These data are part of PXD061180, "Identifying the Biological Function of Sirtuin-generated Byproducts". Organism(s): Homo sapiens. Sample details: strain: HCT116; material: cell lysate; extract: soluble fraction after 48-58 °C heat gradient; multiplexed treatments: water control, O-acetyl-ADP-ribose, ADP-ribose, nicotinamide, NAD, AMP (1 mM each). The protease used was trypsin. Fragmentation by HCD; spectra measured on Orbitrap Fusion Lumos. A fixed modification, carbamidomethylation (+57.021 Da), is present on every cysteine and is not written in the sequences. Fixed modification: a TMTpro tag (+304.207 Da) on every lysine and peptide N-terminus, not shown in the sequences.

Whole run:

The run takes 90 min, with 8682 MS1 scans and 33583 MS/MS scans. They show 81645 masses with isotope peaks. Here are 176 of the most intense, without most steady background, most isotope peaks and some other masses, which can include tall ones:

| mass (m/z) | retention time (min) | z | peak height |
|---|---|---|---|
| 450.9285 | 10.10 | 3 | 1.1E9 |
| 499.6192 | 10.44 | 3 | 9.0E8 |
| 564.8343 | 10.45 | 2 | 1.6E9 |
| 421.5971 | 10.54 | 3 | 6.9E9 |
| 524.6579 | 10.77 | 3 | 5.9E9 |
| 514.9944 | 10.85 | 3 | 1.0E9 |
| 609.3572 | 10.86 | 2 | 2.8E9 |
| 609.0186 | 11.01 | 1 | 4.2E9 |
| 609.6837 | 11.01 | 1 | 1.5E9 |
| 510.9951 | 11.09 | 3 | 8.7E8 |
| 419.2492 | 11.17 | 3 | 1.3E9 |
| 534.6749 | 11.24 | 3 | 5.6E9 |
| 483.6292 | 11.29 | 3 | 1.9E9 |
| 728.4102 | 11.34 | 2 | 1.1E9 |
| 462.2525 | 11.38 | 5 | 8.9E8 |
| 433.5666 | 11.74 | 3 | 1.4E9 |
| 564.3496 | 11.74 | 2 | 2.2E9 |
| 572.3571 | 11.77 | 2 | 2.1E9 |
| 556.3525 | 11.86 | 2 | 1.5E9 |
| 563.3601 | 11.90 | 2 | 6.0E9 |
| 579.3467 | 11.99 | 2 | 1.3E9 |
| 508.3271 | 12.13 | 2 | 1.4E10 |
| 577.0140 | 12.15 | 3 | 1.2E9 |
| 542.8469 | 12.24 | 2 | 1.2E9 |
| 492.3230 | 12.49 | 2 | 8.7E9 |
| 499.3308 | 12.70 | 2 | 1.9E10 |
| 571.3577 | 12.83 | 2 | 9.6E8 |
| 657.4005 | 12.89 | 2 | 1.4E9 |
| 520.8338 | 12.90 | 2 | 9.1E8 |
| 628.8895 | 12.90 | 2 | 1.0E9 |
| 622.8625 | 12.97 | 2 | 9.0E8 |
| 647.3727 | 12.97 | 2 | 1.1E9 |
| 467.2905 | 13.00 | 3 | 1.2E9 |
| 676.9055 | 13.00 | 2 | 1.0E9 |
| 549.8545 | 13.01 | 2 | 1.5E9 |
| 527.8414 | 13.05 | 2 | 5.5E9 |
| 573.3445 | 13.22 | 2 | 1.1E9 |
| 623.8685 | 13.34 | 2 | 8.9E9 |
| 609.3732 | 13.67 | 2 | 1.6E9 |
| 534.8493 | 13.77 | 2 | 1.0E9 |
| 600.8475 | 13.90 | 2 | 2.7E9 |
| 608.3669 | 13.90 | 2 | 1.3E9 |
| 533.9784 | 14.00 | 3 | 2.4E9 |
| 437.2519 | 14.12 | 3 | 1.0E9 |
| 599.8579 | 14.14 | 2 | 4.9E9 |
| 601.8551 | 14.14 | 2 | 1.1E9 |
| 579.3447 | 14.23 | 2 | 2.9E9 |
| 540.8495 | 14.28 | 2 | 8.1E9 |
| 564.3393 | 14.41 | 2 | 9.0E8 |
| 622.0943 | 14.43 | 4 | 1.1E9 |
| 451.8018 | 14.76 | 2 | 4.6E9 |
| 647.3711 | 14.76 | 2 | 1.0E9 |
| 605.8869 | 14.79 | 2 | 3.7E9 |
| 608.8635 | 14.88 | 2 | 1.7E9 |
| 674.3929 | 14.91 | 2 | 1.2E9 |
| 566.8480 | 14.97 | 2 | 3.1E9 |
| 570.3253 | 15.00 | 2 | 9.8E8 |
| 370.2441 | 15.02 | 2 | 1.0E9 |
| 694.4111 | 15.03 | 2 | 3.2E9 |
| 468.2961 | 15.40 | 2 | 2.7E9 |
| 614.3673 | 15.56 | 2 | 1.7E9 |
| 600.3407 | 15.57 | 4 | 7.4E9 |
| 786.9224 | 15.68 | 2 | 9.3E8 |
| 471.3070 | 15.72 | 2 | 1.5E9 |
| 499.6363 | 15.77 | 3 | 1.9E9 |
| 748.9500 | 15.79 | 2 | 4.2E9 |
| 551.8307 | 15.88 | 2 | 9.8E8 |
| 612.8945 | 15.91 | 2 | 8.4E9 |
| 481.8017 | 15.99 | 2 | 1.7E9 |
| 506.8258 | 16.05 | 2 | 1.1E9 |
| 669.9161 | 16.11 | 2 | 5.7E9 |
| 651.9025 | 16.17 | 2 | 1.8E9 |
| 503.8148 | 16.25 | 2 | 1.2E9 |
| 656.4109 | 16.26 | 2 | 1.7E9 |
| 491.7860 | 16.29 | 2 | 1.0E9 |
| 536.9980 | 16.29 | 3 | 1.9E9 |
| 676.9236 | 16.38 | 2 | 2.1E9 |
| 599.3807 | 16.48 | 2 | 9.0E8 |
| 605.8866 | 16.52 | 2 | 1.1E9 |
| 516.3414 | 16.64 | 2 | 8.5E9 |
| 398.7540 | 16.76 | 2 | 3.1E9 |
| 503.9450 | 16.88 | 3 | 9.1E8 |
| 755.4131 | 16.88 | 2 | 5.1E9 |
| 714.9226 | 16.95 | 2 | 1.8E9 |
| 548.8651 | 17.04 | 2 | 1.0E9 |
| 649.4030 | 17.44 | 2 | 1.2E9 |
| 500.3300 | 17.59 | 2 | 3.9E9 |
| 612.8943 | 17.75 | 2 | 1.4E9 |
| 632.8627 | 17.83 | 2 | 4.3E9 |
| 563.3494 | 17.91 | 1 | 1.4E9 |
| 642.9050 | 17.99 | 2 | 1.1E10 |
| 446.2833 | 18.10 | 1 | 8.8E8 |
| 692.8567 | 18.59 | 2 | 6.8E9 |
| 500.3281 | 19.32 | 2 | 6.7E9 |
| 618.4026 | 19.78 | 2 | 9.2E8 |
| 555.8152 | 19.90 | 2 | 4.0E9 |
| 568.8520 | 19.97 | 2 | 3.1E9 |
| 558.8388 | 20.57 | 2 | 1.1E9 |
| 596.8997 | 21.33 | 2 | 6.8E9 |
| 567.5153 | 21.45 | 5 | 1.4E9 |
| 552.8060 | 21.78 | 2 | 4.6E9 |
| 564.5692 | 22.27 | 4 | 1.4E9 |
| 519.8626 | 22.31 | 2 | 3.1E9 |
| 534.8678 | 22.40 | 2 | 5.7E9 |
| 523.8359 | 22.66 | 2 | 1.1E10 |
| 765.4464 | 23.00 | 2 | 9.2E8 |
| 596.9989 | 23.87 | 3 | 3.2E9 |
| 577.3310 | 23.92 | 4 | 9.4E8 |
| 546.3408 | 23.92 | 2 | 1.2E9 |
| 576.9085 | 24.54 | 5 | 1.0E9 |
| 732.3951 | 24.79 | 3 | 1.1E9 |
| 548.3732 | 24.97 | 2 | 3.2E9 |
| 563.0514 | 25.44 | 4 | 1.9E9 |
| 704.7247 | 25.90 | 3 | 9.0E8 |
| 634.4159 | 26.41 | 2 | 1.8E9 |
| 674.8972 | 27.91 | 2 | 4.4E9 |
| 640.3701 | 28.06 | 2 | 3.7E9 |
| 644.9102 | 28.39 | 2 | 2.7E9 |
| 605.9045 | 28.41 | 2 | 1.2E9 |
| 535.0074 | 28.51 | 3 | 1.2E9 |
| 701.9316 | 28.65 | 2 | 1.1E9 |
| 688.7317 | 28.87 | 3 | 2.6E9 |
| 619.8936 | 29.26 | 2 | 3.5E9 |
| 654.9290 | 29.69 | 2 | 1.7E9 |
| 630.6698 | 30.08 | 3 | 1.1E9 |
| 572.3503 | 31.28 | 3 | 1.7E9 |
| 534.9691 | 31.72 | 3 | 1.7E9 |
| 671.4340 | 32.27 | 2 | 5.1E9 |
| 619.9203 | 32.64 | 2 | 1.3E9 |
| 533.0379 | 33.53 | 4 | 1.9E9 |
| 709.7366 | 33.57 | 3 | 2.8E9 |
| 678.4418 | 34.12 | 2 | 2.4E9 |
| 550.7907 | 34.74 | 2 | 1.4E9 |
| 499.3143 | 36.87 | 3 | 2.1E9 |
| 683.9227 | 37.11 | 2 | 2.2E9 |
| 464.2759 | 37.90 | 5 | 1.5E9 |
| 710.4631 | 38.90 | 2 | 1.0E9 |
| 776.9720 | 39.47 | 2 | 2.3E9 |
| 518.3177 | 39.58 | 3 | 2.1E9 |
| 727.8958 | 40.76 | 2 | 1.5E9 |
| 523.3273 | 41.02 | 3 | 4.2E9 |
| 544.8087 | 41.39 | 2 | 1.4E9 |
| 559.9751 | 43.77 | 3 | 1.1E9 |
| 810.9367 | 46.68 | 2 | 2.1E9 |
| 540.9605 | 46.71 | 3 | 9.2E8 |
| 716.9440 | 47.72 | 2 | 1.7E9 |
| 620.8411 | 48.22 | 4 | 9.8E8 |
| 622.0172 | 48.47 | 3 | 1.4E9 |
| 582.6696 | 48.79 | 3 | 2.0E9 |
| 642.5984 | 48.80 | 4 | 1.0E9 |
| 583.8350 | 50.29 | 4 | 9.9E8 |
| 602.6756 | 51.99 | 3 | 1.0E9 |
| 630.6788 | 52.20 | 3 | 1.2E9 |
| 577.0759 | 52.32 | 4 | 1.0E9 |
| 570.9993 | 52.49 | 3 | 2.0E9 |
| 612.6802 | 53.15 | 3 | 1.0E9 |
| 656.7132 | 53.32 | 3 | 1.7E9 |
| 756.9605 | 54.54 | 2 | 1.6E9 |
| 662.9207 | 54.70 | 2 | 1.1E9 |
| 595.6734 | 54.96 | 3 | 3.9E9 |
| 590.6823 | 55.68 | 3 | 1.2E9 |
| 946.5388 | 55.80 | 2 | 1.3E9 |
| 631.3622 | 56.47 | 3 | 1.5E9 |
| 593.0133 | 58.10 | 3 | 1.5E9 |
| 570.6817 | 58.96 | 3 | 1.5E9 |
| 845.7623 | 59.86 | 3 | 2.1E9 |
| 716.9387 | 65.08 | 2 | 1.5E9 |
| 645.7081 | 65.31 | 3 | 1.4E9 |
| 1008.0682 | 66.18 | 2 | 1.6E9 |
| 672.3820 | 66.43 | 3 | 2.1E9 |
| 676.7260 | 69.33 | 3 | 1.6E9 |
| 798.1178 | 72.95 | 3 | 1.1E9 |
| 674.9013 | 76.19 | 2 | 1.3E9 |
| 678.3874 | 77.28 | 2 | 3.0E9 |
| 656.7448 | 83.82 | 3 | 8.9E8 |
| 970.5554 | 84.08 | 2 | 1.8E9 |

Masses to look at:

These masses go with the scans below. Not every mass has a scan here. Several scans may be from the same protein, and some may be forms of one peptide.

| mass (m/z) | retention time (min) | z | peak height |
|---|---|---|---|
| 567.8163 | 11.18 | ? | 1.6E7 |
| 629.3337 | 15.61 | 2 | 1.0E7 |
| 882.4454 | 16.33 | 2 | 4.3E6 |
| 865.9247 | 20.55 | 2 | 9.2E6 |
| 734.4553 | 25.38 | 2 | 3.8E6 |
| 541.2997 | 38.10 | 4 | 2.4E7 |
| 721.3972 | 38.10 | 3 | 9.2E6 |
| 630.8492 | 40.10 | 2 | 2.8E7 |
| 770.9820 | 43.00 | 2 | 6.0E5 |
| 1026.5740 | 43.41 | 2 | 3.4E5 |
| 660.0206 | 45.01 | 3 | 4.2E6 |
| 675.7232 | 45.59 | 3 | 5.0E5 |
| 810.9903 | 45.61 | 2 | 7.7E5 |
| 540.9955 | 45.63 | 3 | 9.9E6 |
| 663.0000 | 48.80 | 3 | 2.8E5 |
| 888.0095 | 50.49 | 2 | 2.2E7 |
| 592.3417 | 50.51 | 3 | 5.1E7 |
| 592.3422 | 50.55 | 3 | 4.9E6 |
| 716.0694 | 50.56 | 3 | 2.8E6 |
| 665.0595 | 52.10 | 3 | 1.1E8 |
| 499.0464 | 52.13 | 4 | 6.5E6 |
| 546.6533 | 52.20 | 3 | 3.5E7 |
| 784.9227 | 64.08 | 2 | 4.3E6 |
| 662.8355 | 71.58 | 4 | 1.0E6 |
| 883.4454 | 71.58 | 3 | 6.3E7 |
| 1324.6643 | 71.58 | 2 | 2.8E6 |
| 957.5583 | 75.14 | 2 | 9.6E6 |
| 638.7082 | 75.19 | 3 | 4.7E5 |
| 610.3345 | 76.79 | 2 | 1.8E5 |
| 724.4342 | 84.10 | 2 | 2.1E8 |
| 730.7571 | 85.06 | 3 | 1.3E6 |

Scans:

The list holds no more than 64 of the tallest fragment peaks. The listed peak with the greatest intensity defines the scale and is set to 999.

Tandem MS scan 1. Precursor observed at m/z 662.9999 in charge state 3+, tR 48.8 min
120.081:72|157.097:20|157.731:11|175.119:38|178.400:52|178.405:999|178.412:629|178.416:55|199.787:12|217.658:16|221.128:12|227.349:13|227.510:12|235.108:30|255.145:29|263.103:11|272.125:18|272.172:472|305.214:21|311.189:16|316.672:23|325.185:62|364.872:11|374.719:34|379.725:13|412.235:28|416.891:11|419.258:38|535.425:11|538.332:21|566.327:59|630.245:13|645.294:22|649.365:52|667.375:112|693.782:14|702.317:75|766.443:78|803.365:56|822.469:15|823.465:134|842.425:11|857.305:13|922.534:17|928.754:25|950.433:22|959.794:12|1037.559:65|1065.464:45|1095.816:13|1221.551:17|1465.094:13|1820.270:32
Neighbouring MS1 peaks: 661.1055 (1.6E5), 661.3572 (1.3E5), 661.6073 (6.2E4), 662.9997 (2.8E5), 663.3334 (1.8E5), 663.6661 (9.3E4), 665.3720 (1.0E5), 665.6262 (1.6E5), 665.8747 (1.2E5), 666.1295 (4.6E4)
Candidates:
1. NFTVGVDFTGSNGDPR: 0.99
Ions assigned: 175.12 -> y1, 272.17 -> y2, 645.29 -> y6, 702.32 -> y7, 803.37 -> y8, 950.43 -> y9, 1065.46 -> y10, 1221.55 -> y12, 419.26 -> b1, 566.33 -> b2, 667.38 -> b3, 766.44 -> b4, 823.47 -> b5, 922.53 -> b6, 1037.56 -> b7, 255.15 -> y2-NH3, 649.37 -> b3-H2O, 538.33 -> a2, 272.13 -> int GVD, 120.08 -> imm(F), 305.21 -> tag ion

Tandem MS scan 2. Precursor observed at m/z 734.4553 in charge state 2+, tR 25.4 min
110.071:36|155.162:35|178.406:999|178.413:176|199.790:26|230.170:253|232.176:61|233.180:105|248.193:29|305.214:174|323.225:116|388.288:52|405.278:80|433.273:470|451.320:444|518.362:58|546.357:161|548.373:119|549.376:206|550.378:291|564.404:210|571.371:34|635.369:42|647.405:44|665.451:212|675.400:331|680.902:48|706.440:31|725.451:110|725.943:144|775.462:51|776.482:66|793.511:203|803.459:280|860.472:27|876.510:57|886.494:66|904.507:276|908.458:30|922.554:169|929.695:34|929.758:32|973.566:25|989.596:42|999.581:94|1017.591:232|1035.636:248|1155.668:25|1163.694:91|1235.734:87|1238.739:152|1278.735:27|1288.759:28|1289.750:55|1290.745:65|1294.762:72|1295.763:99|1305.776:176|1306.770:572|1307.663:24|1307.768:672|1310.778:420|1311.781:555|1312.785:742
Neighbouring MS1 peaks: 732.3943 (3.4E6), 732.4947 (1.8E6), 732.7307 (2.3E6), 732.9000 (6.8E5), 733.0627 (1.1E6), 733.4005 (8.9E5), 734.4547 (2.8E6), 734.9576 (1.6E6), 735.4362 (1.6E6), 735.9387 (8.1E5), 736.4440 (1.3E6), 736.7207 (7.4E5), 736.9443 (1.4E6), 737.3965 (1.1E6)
Candidates:
1. QLEQTLK: 0.99
Ions assigned: 451.32 -> y1, 564.40 -> y2, 665.45 -> y3, 793.51 -> y4, 922.55 -> y5, 1035.64 -> y6, 433.27 -> b1, 546.36 -> b2, 675.40 -> b3, 803.46 -> b4, 904.51 -> b5, 1017.59 -> b6, 776.48 -> y4-NH3, 886.49 -> b5-H2O, 999.58 -> b6-H2O, 405.28 -> a1, 518.36 -> a2, 647.41 -> a3, 775.46 -> a4, 876.51 -> a5, 989.60 -> a6, 725.45 -> parent-H2O^2, 725.94 -> parent-NH3^2, 305.21 -> tag ion

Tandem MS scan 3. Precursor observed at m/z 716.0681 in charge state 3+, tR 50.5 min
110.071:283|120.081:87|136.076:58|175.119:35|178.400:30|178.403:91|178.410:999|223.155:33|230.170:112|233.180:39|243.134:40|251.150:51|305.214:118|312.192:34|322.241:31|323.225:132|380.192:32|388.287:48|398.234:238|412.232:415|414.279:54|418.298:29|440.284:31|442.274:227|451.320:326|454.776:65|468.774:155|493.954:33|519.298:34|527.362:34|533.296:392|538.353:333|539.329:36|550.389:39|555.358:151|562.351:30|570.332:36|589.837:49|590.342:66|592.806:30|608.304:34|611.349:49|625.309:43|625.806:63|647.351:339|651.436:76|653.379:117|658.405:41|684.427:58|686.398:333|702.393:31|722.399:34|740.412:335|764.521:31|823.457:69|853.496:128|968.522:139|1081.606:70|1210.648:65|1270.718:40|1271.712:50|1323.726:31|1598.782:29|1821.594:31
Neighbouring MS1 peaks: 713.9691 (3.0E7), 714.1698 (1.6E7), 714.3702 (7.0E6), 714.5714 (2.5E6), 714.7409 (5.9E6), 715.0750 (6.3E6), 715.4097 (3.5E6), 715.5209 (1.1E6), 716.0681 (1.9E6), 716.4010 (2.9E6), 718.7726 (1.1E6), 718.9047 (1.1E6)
Candidates:
1. HLMHLELDISDSK: 0.99
Ions assigned: 451.32 -> y1, 538.35 -> y2, 653.38 -> y3, 740.41 -> y4, 853.50 -> y5, 968.52 -> y6, 1081.61 -> y7, 1210.65 -> y8, 1323.73 -> y9, 442.27 -> b1, 555.36 -> b2, 686.40 -> b3, 823.46 -> b4, 412.23 -> b4^2, 468.77 -> b5^2, 533.30 -> b6^2, 589.84 -> b7^2, 647.35 -> b8^2, 722.40 -> y4-H2O, 414.28 -> a1, 527.36 -> a2, 658.41 -> a3, 223.16 -> int HL-CO, 243.13 -> int LE, 251.15 -> int HL, 380.19 -> int HLE, 110.07 -> imm(H), 305.21 -> tag ion, 590.34 -> b7^2+i

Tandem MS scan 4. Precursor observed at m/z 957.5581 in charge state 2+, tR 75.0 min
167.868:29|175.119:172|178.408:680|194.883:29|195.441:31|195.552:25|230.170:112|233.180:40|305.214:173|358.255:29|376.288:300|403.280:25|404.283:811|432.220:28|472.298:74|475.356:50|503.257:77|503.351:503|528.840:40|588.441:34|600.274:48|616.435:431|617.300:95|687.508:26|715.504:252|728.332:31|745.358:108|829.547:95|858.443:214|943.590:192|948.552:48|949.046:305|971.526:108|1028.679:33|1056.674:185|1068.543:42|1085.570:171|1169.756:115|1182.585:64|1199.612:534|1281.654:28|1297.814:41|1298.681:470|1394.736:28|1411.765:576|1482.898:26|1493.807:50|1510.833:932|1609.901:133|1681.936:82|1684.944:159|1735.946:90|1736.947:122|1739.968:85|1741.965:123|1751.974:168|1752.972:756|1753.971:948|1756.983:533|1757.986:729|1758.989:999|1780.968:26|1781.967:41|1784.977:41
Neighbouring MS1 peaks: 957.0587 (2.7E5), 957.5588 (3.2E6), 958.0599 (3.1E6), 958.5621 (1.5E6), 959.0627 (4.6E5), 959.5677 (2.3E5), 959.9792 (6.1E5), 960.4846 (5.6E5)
Candidates:
1. VVLVNNILQNAQER: 0.99
Ions assigned: 175.12 -> y1, 432.22 -> y3, 503.26 -> y4, 617.30 -> y5, 745.36 -> y6, 858.44 -> y7, 971.53 -> y8, 1085.57 -> y9, 1199.61 -> y10, 1298.68 -> y11, 1411.77 -> y12, 1510.83 -> y13, 404.28 -> b1, 503.35 -> b2, 616.44 -> b3, 715.50 -> b4, 829.55 -> b5, 943.59 -> b6, 1056.67 -> b7, 1169.76 -> b8, 1297.81 -> b9, 1482.90 -> b11, 600.27 -> y5-NH3, 728.33 -> y6-NH3, 1068.54 -> y9-NH3, 1182.59 -> y10-NH3, 1281.65 -> y11-NH3, 1394.74 -> y12-NH3, 1493.81 -> y13-NH3, 376.29 -> a1, 475.36 -> a2, 588.44 -> a3, 687.51 -> a4, 1028.68 -> a7, 948.55 -> parent-H2O^2, 949.05 -> parent-NH3^2, 305.21 -> tag ion

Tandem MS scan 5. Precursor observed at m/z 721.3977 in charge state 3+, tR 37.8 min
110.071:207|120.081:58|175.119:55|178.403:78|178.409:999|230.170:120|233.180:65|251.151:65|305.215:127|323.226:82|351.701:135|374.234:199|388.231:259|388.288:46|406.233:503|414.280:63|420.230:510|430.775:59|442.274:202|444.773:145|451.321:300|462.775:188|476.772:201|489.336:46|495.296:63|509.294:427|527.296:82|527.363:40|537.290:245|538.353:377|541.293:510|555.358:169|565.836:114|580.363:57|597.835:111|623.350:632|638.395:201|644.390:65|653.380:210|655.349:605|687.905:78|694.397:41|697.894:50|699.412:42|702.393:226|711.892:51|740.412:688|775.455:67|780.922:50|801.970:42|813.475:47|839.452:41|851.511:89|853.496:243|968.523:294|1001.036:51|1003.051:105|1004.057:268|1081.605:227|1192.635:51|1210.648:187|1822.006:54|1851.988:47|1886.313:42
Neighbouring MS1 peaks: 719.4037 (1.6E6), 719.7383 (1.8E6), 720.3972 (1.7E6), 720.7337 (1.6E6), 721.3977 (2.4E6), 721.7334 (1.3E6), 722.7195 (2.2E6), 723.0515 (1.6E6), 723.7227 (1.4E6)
Relative to scan 3, the neutral mass is about 15.99 Da heavier. Shared peaks include scan 3's y1, y2, y3, y4, y5, y6, y7 and y8. Shifted by that mass, divided by the ion's charge: that scan's b3 to 702.39, b4 to 839.45, b4^2 to 420.23, b5^2 to 476.77, b6^2 to 541.29.
Candidates:
1. HLM[+15.9949]HLELDISDSK: 0.99
Ions assigned: 451.32 -> y1, 538.35 -> y2, 653.38 -> y3, 740.41 -> y4, 853.50 -> y5, 968.52 -> y6, 1081.61 -> y7, 1210.65 -> y8, 442.27 -> b1, 555.36 -> b2, 702.39 -> b3, 351.70 -> b3^2, 839.45 -> b4, 420.23 -> b4^2, 476.77 -> b5^2, 541.29 -> b6^2, 597.84 -> b7^2, 655.35 -> b8^2, 711.89 -> b9^2, 1192.64 -> y8-H2O, 638.40 -> b3-CH4SO, 775.46 -> b4-CH4SO, 414.28 -> a1, 527.36 -> a2, 251.15 -> int HL, 110.07 -> imm(H), 305.22 -> tag ion

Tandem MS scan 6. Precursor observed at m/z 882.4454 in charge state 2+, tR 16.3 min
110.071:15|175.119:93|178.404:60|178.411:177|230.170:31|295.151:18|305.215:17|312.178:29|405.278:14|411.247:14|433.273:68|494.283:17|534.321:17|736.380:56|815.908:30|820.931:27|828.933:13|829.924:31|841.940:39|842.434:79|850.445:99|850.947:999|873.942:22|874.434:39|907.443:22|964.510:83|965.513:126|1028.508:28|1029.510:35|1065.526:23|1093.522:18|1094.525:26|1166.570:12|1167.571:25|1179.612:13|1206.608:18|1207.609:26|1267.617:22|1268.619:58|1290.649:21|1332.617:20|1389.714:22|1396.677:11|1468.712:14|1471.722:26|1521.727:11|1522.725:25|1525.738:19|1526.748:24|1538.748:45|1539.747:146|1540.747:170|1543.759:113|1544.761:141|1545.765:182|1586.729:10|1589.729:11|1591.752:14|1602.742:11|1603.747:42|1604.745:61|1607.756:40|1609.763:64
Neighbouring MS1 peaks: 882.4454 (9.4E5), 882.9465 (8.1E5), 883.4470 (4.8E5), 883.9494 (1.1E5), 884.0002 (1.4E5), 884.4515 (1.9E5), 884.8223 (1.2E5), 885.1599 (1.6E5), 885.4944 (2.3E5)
Candidates:
1. QTSDGNWLM[+15.9949]VHR: 0.90
Ions assigned: 175.12 -> y1, 312.18 -> y2, 411.25 -> y3, 1028.51 -> y8, 433.27 -> b1, 534.32 -> b2, 736.38 -> b4, 907.44 -> b6, 1093.52 -> b7, 1206.61 -> b8, 295.15 -> y2-NH3, 494.28 -> y4-CH4SO, 964.51 -> y8-CH4SO, 1166.57 -> y10-CH4SO, 1267.62 -> y11-CH4SO, 405.28 -> a1, 1065.53 -> a7, 850.45 -> parent-CH4SO^2, 110.07 -> imm(H), 305.22 -> tag ion, 1029.51 -> y8+i, 1207.61 -> b8+i

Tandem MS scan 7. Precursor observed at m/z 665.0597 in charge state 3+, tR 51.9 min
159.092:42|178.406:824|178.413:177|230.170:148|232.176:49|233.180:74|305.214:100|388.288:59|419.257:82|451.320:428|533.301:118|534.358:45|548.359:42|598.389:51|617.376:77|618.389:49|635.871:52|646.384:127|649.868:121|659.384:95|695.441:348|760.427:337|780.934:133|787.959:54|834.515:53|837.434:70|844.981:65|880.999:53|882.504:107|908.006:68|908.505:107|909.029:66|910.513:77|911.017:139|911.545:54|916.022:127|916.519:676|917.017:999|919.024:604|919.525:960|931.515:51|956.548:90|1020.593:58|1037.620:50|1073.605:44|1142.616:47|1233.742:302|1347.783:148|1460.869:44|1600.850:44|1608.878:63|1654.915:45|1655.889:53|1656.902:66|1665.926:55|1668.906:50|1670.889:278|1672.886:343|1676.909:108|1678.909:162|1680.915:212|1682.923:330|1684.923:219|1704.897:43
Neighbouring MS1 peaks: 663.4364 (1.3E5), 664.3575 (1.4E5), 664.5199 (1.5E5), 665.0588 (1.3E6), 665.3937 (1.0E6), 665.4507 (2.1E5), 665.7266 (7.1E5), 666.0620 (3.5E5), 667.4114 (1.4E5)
Candidates:
1. NNLNPVWRPFK: 0.99
Ions assigned: 451.32 -> y1, 598.39 -> y2, 695.44 -> y3, 1037.62 -> y5, 1233.74 -> y7, 617.38 -> y7^2, 1347.78 -> y8, 1460.87 -> y9, 787.96 -> y10^2, 419.26 -> b1, 533.30 -> b2, 646.38 -> b3, 760.43 -> b4, 956.55 -> b6, 649.87 -> b8^2, 834.52 -> y4-NH3, 1020.59 -> y5-NH3, 618.39 -> a3, 659.38 -> parent-NH3^3, 159.09 -> imm(W), 305.21 -> tag ion

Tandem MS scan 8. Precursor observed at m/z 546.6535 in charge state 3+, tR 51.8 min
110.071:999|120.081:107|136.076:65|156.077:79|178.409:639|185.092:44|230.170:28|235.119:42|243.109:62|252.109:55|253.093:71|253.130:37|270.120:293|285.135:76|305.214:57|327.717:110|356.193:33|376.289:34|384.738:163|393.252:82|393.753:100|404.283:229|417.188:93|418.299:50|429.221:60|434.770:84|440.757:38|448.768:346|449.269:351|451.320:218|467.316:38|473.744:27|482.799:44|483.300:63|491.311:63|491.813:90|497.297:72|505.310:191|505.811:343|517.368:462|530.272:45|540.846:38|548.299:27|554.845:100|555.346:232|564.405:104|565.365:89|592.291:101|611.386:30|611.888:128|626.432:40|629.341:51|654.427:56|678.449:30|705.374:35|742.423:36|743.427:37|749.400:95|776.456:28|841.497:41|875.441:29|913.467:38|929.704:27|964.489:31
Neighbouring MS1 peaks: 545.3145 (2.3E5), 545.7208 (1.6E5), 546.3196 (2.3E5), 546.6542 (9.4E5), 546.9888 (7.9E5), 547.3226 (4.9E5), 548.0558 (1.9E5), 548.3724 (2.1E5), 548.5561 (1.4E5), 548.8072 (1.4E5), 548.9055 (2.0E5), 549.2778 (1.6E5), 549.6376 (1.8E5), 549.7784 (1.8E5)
Candidates:
1. VLHNQLVLFHN: 0.99
Ions assigned: 270.12 -> y2, 417.19 -> y3, 530.27 -> y4, 629.34 -> y5, 742.42 -> y6, 404.28 -> b1, 517.37 -> b2, 654.43 -> b3, 327.72 -> b3^2, 384.74 -> b4^2, 448.77 -> b5^2, 505.31 -> b6^2, 554.85 -> b7^2, 611.39 -> b8^2, 252.11 -> y2-H2O, 253.09 -> y2-NH3, 376.29 -> a1, 626.43 -> a3, 243.11 -> int NQ, 285.14 -> int FH, 356.19 -> int NQL, 110.07 -> imm(H), 120.08 -> imm(F), 305.21 -> tag ion, 449.27 -> b5^2+i

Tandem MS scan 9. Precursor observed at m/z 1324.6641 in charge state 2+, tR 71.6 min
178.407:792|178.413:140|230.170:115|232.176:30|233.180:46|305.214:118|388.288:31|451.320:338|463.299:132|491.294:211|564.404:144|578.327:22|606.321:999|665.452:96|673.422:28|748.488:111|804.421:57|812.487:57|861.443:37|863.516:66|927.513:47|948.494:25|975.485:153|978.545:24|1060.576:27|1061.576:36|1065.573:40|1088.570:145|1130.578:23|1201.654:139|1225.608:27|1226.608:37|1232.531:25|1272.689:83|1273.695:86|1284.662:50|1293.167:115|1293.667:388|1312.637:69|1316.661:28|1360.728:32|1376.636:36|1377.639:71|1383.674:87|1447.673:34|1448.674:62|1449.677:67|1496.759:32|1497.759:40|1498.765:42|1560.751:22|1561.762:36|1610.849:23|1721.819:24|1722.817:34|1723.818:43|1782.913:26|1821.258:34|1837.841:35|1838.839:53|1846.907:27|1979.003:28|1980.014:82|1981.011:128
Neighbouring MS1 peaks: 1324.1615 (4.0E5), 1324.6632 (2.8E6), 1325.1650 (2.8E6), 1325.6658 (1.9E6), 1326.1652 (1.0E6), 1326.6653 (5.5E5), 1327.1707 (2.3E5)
Candidates:
1. WDPTGNLLASCSDDM[+15.9949]TLK: 0.99
Ions assigned: 451.32 -> y1, 564.40 -> y2, 665.45 -> y3, 812.49 -> y4, 927.51 -> y5, 1376.64 -> y9, 1447.67 -> y10, 1560.75 -> y11, 491.29 -> b1, 606.32 -> b2, 804.42 -> b4, 861.44 -> b5, 975.49 -> b6, 1088.57 -> b7, 1201.65 -> b8, 1272.69 -> b9, 1721.82 -> b13, 748.49 -> y4-CH4SO, 863.52 -> y5-CH4SO, 978.55 -> y6-CH4SO, 1065.57 -> y7-CH4SO, 1225.61 -> y8-CH4SO, 1312.64 -> y9-CH4SO, 1383.67 -> y10-CH4SO, 1496.76 -> y11-CH4SO, 1979.00 -> y16-CH4SO, 463.30 -> a1, 578.33 -> a2, 1060.58 -> a7, 305.21 -> tag ion, 1226.61 -> y8-CH4SO+i, 1273.70 -> b9+i, 1497.76 -> y11-CH4SO+i, 1498.77 -> y11-CH4SO+2i, 1561.76 -> y11+i, 1722.82 -> b13+i, 1723.82 -> b13+2i

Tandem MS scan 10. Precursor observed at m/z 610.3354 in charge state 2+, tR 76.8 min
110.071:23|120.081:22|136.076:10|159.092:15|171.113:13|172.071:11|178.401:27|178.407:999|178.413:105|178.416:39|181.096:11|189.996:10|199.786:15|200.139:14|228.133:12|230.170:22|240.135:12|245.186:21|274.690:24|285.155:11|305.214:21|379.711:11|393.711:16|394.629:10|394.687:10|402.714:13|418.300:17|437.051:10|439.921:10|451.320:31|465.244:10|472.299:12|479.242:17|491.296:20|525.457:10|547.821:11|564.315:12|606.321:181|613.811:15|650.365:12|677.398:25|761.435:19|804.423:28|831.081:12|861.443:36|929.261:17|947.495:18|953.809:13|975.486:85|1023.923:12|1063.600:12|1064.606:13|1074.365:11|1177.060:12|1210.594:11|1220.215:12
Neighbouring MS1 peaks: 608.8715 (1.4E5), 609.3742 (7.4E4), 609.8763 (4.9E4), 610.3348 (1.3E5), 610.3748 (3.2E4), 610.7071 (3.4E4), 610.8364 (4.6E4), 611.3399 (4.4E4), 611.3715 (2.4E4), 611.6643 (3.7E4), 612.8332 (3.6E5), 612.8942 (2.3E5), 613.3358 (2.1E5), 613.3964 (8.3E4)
Compared with scan 9, the neutral mass is about 1428.66 Da lighter. The peaks in common include scan 9's b1, b2, b4, b5 and b6.
Candidates:
1. WDPTGNLL: 0.98
Ions assigned: 245.19 -> y2, 491.30 -> b1, 606.32 -> b2, 804.42 -> b4, 861.44 -> b5, 975.49 -> b6, 947.50 -> a6, 159.09 -> imm(W), 305.21 -> tag ion

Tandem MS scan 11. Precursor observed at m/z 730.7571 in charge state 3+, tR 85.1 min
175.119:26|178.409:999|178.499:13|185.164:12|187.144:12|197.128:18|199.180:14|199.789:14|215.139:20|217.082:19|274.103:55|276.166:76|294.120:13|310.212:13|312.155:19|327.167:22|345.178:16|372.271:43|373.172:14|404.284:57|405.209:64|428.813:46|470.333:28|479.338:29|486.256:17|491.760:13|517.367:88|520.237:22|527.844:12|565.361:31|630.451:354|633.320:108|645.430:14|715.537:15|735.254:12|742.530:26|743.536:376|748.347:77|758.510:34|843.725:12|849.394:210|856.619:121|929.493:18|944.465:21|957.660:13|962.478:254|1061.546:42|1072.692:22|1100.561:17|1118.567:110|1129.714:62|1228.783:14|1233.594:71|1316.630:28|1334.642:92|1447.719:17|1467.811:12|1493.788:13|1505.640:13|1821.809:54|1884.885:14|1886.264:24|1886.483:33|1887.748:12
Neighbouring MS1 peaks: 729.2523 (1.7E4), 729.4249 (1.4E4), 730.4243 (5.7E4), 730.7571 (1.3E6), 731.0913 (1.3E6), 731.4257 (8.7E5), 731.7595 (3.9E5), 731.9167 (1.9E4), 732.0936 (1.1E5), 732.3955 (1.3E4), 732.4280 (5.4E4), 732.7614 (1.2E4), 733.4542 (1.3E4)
Candidates:
1. VLLIITDGVITDLDETR: 0.99
Ions assigned: 175.12 -> y1, 276.17 -> y2, 405.21 -> y3, 520.24 -> y4, 633.32 -> y5, 748.35 -> y6, 849.39 -> y7, 962.48 -> y8, 1061.55 -> y9, 1118.57 -> y10, 1233.59 -> y11, 1334.64 -> y12, 1447.72 -> y13, 404.28 -> b1, 517.37 -> b2, 630.45 -> b3, 743.54 -> b4, 856.62 -> b5, 957.66 -> b6, 1072.69 -> b7, 1129.71 -> b8, 1228.78 -> b9, 944.47 -> y8-H2O, 1100.56 -> y10-H2O, 1316.63 -> y12-H2O, 715.54 -> a4, 187.14 -> int IT-CO, 197.13 -> int IT-H2O, 215.14 -> int IT, 217.08 -> int TD, 274.10 -> int TDG, 373.17 -> int TDGV

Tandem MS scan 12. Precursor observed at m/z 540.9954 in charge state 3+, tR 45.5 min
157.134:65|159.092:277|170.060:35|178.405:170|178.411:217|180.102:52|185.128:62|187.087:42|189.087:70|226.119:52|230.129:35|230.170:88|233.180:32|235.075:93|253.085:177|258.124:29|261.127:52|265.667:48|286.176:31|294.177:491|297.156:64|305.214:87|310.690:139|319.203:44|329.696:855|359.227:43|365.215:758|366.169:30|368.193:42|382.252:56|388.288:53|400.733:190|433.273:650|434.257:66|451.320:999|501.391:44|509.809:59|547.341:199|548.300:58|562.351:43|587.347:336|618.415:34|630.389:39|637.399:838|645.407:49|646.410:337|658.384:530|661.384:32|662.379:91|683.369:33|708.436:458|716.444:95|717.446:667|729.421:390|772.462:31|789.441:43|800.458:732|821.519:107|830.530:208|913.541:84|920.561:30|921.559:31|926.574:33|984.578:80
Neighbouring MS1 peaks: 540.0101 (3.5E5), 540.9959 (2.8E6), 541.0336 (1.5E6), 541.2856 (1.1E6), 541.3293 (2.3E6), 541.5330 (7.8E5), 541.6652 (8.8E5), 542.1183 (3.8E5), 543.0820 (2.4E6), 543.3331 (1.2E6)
Candidates:
1. QPGAAALAWK: 0.99
Ions assigned: 451.32 -> y1, 637.40 -> y2, 319.20 -> y2^2, 708.44 -> y3, 821.52 -> y4, 433.27 -> b1, 587.35 -> b3, 658.38 -> b4, 729.42 -> b5, 800.46 -> b6, 913.54 -> b7, 984.58 -> b8, 310.69 -> y2-NH3^2, 630.39 -> a4, 772.46 -> a6, 157.13 -> int AL-CO, 185.13 -> int AL, 226.12 -> int PGA, 230.13 -> int AW-CO, 258.12 -> int AW, 297.16 -> int PGAA, 368.19 -> int PGAAA, 159.09 -> imm(W), 305.21 -> tag ion

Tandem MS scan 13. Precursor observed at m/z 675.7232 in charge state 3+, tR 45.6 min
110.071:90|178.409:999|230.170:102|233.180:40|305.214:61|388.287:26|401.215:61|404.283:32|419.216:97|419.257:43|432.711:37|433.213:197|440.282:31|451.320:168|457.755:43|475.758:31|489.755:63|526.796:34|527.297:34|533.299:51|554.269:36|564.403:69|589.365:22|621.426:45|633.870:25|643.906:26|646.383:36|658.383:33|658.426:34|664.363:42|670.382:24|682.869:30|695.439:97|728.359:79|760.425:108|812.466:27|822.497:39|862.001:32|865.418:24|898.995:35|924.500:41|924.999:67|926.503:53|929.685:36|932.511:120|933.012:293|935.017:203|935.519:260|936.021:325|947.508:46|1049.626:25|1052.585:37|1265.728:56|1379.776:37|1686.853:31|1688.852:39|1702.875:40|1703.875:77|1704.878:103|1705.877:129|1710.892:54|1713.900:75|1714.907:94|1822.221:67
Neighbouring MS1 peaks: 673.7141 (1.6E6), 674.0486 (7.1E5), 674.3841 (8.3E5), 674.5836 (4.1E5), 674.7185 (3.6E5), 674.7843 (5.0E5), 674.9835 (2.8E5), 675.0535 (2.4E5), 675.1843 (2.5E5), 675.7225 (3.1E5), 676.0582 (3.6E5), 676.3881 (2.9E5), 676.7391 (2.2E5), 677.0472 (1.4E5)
Candidates:
1. NNLNPVW[+31.9898]RPFK: 0.40
Ions assigned: 451.32 -> y1, 695.44 -> y3, 1265.73 -> y7, 1379.78 -> y8, 419.26 -> b1, 533.30 -> b2, 646.38 -> b3, 760.43 -> b4, 1052.59 -> y5-NH3, 526.80 -> y5-NH3^2, 305.21 -> tag ion, 527.30 -> y5-NH3^2+i

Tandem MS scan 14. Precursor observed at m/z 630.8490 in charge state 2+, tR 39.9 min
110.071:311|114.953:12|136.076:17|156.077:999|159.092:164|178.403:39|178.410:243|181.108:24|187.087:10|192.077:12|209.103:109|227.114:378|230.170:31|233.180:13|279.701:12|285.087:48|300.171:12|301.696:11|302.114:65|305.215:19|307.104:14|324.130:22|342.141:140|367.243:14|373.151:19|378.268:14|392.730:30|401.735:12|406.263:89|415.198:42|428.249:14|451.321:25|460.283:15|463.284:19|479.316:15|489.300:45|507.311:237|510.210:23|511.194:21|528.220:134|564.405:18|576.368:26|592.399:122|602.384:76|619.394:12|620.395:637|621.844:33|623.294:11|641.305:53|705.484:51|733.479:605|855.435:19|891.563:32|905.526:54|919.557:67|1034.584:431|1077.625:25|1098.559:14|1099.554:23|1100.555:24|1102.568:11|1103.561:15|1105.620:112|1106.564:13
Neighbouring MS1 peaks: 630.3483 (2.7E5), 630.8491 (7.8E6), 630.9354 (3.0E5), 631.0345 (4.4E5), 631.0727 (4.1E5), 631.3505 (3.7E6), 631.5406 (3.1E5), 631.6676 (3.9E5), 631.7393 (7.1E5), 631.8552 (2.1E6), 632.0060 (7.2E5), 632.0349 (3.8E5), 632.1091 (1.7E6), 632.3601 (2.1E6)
Candidates:
1. TTIIWDAH: 0.99
Ions assigned: 156.08 -> y1, 227.11 -> y2, 342.14 -> y3, 528.22 -> y4, 641.31 -> y5, 855.44 -> y7, 406.26 -> b1, 507.31 -> b2, 620.40 -> b3, 733.48 -> b4, 919.56 -> b5, 1034.58 -> b6, 1105.62 -> b7, 209.10 -> y2-H2O, 324.13 -> y3-H2O, 510.21 -> y4-H2O, 623.29 -> y5-H2O, 489.30 -> b2-H2O, 602.38 -> b3-H2O, 378.27 -> a1, 479.32 -> a2, 592.40 -> a3, 705.48 -> a4, 891.56 -> a5, 1077.63 -> a7, 621.84 -> parent-H2O^2, 300.17 -> int IW, 302.11 -> int WD, 373.15 -> int WDA, 415.20 -> int IWD, 110.07 -> imm(H), 159.09 -> imm(W), 305.22 -> tag ion

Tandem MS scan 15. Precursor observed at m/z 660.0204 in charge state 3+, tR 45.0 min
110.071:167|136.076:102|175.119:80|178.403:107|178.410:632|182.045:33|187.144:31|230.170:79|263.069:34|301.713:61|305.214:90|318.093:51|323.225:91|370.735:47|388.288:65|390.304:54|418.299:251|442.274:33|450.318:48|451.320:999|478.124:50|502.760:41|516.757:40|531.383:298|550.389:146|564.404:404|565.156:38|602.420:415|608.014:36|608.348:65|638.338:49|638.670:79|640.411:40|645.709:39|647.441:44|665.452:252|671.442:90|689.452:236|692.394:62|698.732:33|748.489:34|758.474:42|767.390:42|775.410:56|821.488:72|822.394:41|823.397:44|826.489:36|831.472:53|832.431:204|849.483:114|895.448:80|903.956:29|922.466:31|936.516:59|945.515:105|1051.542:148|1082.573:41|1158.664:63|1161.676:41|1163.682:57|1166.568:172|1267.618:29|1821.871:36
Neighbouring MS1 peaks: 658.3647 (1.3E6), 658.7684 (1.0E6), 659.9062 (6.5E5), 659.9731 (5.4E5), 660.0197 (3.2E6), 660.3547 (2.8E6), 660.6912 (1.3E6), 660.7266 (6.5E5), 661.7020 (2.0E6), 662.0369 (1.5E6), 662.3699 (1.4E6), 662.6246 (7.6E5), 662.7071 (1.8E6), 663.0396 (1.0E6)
Compared with scan 9, the neutral mass is about 670.27 Da lighter. Recurring here: that scan's y1, y2 and y3. Shifted by that mass: that scan's b7 to 418.30 (b1 here), b8 to 531.38 (b2 here), b9 to 602.42 (b3 here), b13 to 1051.54 (b7 here).
Candidates:
1. LLASCSDDM[+15.9949]TLK: 0.99
Ions assigned: 451.32 -> y1, 564.40 -> y2, 665.45 -> y3, 418.30 -> b1, 531.38 -> b2, 602.42 -> b3, 689.45 -> b4, 849.48 -> b5, 936.52 -> b6, 1051.54 -> b7, 1166.57 -> b8, 647.44 -> y3-H2O, 748.49 -> y4-CH4SO, 671.44 -> b4-H2O, 831.47 -> b5-H2O, 390.30 -> a1, 821.49 -> a5, 263.07 -> int DM[+15.9949], 318.09 -> int SDD, 478.12 -> int CSDD, 305.21 -> tag ion

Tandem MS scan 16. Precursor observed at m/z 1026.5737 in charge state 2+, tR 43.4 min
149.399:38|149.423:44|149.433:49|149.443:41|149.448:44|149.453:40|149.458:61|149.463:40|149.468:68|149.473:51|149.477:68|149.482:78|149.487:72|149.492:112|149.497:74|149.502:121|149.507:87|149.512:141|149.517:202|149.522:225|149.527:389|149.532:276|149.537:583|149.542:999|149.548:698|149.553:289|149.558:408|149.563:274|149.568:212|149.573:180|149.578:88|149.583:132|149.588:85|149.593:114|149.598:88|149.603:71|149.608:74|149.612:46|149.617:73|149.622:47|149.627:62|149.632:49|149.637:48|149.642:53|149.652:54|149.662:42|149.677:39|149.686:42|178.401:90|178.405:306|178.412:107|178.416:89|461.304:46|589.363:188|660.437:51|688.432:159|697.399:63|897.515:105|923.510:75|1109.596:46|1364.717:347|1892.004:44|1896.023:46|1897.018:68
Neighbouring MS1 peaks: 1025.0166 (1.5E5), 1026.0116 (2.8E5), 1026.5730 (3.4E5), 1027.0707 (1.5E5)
Candidates:
1. GVQVPASPDTVPQPSLR: 0.90
Ions assigned: 697.40 -> y6, 897.52 -> y8, 1109.60 -> y10, 1364.72 -> y13, 461.30 -> b2, 589.36 -> b3, 688.43 -> b4, 660.44 -> a4

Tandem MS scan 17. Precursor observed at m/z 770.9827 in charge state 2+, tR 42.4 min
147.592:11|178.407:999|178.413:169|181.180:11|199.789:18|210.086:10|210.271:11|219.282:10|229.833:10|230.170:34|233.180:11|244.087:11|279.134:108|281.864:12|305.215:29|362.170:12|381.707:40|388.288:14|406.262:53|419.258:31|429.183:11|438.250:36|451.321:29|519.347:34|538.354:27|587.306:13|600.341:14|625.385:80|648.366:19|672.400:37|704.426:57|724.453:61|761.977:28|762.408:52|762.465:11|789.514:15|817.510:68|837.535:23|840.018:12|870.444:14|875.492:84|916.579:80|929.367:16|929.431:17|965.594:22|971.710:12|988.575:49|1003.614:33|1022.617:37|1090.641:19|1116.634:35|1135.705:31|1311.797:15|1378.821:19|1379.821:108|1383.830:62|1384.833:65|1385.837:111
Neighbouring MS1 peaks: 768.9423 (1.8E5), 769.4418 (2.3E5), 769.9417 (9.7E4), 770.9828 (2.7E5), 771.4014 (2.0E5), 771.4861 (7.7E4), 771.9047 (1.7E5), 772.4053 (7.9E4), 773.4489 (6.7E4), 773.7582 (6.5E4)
Candidates:
1. TLGQIVSSK: 0.99
Ions assigned: 451.32 -> y1, 538.35 -> y2, 625.39 -> y3, 724.45 -> y4, 837.54 -> y5, 965.59 -> y6, 1022.62 -> y7, 1135.71 -> y8, 406.26 -> b1, 519.35 -> b2, 704.43 -> b4, 817.51 -> b5, 916.58 -> b6, 1003.61 -> b7, 1090.64 -> b8, 789.51 -> a5, 761.98 -> parent-H2O^2, 762.47 -> parent-NH3^2, 305.22 -> tag ion

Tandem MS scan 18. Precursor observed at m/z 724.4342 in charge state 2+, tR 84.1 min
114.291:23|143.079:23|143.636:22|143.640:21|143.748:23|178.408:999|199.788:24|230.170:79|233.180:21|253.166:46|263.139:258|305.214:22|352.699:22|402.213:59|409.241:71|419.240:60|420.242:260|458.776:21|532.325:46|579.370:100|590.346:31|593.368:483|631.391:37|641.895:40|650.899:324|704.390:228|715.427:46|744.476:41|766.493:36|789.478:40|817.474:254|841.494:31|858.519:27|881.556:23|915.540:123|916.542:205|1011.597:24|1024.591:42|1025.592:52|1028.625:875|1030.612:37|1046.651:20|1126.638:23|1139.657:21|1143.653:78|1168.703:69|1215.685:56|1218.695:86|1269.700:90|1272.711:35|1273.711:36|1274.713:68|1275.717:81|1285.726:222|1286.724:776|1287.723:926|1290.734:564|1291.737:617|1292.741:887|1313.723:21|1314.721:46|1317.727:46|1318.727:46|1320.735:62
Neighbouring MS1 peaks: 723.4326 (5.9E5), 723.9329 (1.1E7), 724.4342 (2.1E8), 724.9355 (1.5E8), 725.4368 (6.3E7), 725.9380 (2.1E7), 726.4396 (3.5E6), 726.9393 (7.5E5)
Candidates:
1. DLGNLVLRPF: 0.99
Ions assigned: 263.14 -> y2, 419.24 -> y3, 532.33 -> y4, 631.39 -> y5, 744.48 -> y6, 858.52 -> y7, 915.54 -> y8, 1028.63 -> y9, 420.24 -> b1, 590.35 -> b3, 704.39 -> b4, 817.47 -> b5, 916.54 -> b6, 593.37 -> b8^2, 641.90 -> b9^2, 402.21 -> y3-NH3, 841.49 -> y7-NH3, 1168.70 -> b8-NH3, 789.48 -> a5, 715.43 -> parent-H2O^2, 305.21 -> tag ion

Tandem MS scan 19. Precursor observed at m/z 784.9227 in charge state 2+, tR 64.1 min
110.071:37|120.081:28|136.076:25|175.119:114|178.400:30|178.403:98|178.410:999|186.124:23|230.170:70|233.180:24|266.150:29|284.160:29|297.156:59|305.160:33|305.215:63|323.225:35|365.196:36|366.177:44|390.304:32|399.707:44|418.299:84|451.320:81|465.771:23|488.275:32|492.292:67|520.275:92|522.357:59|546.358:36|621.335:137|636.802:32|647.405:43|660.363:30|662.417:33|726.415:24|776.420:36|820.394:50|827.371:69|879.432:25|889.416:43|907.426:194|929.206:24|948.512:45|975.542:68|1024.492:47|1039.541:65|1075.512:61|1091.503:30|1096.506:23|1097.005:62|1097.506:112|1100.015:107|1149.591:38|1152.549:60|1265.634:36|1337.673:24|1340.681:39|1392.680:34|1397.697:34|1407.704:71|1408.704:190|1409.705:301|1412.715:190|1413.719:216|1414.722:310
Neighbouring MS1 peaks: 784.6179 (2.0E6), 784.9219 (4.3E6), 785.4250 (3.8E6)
Candidates:
1. LQTWDEAVFR: 0.90
Ions assigned: 175.12 -> y1, 492.29 -> y4, 621.34 -> y5, 418.30 -> b1, 546.36 -> b2, 647.41 -> b3, 948.51 -> b5, 305.16 -> y2-NH3, 390.30 -> a1, 120.08 -> imm(F), 305.22 -> tag ion

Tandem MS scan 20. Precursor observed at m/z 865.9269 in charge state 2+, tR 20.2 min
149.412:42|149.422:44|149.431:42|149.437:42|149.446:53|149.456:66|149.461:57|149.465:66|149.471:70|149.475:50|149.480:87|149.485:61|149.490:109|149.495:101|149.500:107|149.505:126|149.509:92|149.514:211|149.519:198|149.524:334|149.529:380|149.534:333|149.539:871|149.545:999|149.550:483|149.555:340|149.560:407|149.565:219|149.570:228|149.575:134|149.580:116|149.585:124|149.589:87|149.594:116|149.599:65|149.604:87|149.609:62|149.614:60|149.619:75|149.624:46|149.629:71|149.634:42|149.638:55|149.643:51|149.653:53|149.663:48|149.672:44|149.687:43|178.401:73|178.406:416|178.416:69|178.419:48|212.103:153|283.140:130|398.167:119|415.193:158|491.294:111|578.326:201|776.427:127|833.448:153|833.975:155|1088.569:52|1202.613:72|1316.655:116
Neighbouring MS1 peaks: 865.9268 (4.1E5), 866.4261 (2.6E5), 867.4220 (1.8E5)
Candidates:
1. WSPTGPGTNNPNAN: 0.80
Ions assigned: 415.19 -> y4, 491.29 -> b1, 578.33 -> b2, 776.43 -> b4, 833.45 -> b5, 1088.57 -> b8, 1202.61 -> b9, 1316.66 -> b10, 398.17 -> y4-NH3

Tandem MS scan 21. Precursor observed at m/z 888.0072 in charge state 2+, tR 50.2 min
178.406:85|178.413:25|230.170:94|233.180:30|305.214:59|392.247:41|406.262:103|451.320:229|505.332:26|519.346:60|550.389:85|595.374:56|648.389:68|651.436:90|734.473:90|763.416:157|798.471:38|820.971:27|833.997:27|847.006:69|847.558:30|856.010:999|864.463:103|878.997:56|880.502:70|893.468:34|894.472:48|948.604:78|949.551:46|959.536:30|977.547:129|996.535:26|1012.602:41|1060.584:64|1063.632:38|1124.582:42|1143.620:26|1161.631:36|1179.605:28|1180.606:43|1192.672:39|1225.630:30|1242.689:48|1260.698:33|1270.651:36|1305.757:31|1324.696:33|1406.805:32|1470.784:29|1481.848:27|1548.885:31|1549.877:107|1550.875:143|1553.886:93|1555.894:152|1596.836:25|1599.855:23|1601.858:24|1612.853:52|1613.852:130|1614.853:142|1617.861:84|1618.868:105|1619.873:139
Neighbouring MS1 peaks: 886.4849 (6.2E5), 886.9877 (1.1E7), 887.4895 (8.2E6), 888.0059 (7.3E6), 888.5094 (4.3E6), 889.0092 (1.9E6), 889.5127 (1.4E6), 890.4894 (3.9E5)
Candidates:
1. TIEDTLM[+15.9949]TVK: 0.99
Ions assigned: 451.32 -> y1, 550.39 -> y2, 651.44 -> y3, 798.47 -> y4, 1012.60 -> y6, 406.26 -> b1, 519.35 -> b2, 648.39 -> b3, 763.42 -> b4, 864.46 -> b5, 977.55 -> b6, 1124.58 -> b7, 1225.63 -> b8, 1324.70 -> b9, 734.47 -> y4-CH4SO, 847.56 -> y5-CH4SO, 948.60 -> y6-CH4SO, 1063.63 -> y7-CH4SO, 1192.67 -> y8-CH4SO, 1305.76 -> y9-CH4SO, 959.54 -> b6-H2O, 1060.58 -> b7-CH4SO, 1161.63 -> b8-CH4SO, 1260.70 -> b9-CH4SO, 949.55 -> a6, 856.01 -> parent-CH4SO^2, 879.00 -> parent-H2O^2, 305.21 -> tag ion

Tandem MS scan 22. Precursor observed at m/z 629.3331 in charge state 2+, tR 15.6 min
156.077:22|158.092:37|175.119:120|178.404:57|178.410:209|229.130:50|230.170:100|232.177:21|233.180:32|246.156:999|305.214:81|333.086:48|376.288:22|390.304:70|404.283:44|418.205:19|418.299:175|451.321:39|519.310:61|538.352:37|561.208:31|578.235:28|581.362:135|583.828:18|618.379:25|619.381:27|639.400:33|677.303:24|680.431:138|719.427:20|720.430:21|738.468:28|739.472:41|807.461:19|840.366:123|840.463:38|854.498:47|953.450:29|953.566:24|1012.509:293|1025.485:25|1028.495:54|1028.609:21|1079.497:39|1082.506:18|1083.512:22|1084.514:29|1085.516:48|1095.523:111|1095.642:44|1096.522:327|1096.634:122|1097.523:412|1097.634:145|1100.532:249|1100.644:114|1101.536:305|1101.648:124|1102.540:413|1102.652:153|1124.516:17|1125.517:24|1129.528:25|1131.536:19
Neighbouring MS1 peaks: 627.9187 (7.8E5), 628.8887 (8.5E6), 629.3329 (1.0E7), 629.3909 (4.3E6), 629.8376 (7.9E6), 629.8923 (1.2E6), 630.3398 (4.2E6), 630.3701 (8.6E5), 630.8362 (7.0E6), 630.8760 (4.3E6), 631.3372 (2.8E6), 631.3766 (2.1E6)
Candidates:
1. IYVCGDAR: 0.99
Ions assigned: 175.12 -> y1, 246.16 -> y2, 418.21 -> y4, 578.24 -> y5, 677.30 -> y6, 840.37 -> y7, 418.30 -> b1, 581.36 -> b2, 680.43 -> b3, 840.46 -> b4, 1012.51 -> b6, 158.09 -> y1-NH3, 229.13 -> y2-NH3, 561.21 -> y5-NH3, 390.30 -> a1, 333.09 -> int CGD, 305.21 -> tag ion

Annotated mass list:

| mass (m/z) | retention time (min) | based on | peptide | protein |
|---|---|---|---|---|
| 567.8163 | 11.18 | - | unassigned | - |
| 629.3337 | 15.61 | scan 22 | IYVCGDAR | POR |
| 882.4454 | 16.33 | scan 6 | QTSDGNWLM[+15.9949]VHR | CPNE3 |
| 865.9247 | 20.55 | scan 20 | WSPTGPGTNNPNAN (uncertain) | TBL1XR1, if the peptide is right |
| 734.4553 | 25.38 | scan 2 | QLEQTLK | ARFIP1 |
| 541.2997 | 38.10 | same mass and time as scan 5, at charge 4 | HLM[+15.9949]HLELDISDSK | POR |
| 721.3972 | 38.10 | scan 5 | HLM[+15.9949]HLELDISDSK | POR |
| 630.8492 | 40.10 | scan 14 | TTIIWDAH | TBL1XR1 (or a close relative) |
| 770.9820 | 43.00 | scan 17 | TLGQIVSSK | CPNE3 |
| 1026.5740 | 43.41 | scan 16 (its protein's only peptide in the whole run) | GVQVPASPDTVPQPSLR | JADE3 (rests on one peptide) |
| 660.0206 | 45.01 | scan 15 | LLASCSDDM[+15.9949]TLK | TBL1XR1 (or a close relative) |
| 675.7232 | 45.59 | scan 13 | NNLNPVW[+31.9898]RPFK (only a guess) | CPNE3, if the peptide is right |
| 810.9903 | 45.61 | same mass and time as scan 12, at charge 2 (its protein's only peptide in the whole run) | QPGAAALAWK | TMEM38B (rests on one peptide) |
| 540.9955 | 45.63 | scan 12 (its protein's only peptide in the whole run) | QPGAAALAWK | TMEM38B (rests on one peptide) |
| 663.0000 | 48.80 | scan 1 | NFTVGVDFTGSNGDPR | CPNE3 |
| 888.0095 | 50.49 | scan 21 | TIEDTLM[+15.9949]TVK | ARFIP1 |
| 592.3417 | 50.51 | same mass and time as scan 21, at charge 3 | TIEDTLM[+15.9949]TVK | ARFIP1 |
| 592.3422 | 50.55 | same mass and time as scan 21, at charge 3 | TIEDTLM[+15.9949]TVK | ARFIP1 |
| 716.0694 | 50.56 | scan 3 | HLMHLELDISDSK | POR |
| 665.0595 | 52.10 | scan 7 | NNLNPVWRPFK | CPNE3 |
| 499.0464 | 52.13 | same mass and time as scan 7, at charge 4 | NNLNPVWRPFK | CPNE3 |
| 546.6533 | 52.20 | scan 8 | VLHNQLVLFHN | ARFIP1 |
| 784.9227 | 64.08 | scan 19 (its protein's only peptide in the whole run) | LQTWDEAVFR | RIGI (rests on one peptide) |
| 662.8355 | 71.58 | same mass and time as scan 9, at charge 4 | WDPTGNLLASCSDDM[+15.9949]TLK | TBL1XR1 |
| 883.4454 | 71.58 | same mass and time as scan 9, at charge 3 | WDPTGNLLASCSDDM[+15.9949]TLK | TBL1XR1 |
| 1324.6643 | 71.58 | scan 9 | WDPTGNLLASCSDDM[+15.9949]TLK | TBL1XR1 |
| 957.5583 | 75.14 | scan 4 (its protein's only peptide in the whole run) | VVLVNNILQNAQER | SNAPIN (rests on one peptide) |
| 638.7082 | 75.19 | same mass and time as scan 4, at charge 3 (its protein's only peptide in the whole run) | VVLVNNILQNAQER | SNAPIN (rests on one peptide) |
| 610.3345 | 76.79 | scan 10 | WDPTGNLL | TBL1XR1 |
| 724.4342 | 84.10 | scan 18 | DLGNLVLRPF | TTC1 |
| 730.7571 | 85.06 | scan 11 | VLLIITDGVITDLDETR | CPNE3 |

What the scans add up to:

- Scans 1, 6, 7, 11 and 17: 5 peptides of Copine-3 (CPNE3, O75131). These scans cover residues 101-109, 168-179, 185-195, 291-306 and 422-438 of its 537 residues. Scan 13 may belong here too.
- Scans 2, 8 and 21: 3 peptides of Arfaptin-1 (ARFIP1, P53367). These scans cover residues 249-258, 325-335 and 347-353 of its 373 residues.
- Scans 3, 5 and 22: 2 peptides of NADPH--cytochrome P450 reductase (POR, P16435). These scans cover residues 299-311 and 626-633 of its 677 residues.
- Scans 9, 10, 14 and 15: 4 peptides of F-box-like/WD repeat-containing protein TBL1XR1 (TBL1XR1, Q9BZK7). These scans cover residues 289-296 and 357-374 of its 514 residues. 2 of the peptides could also come from a close relative. Scan 20 may belong here too.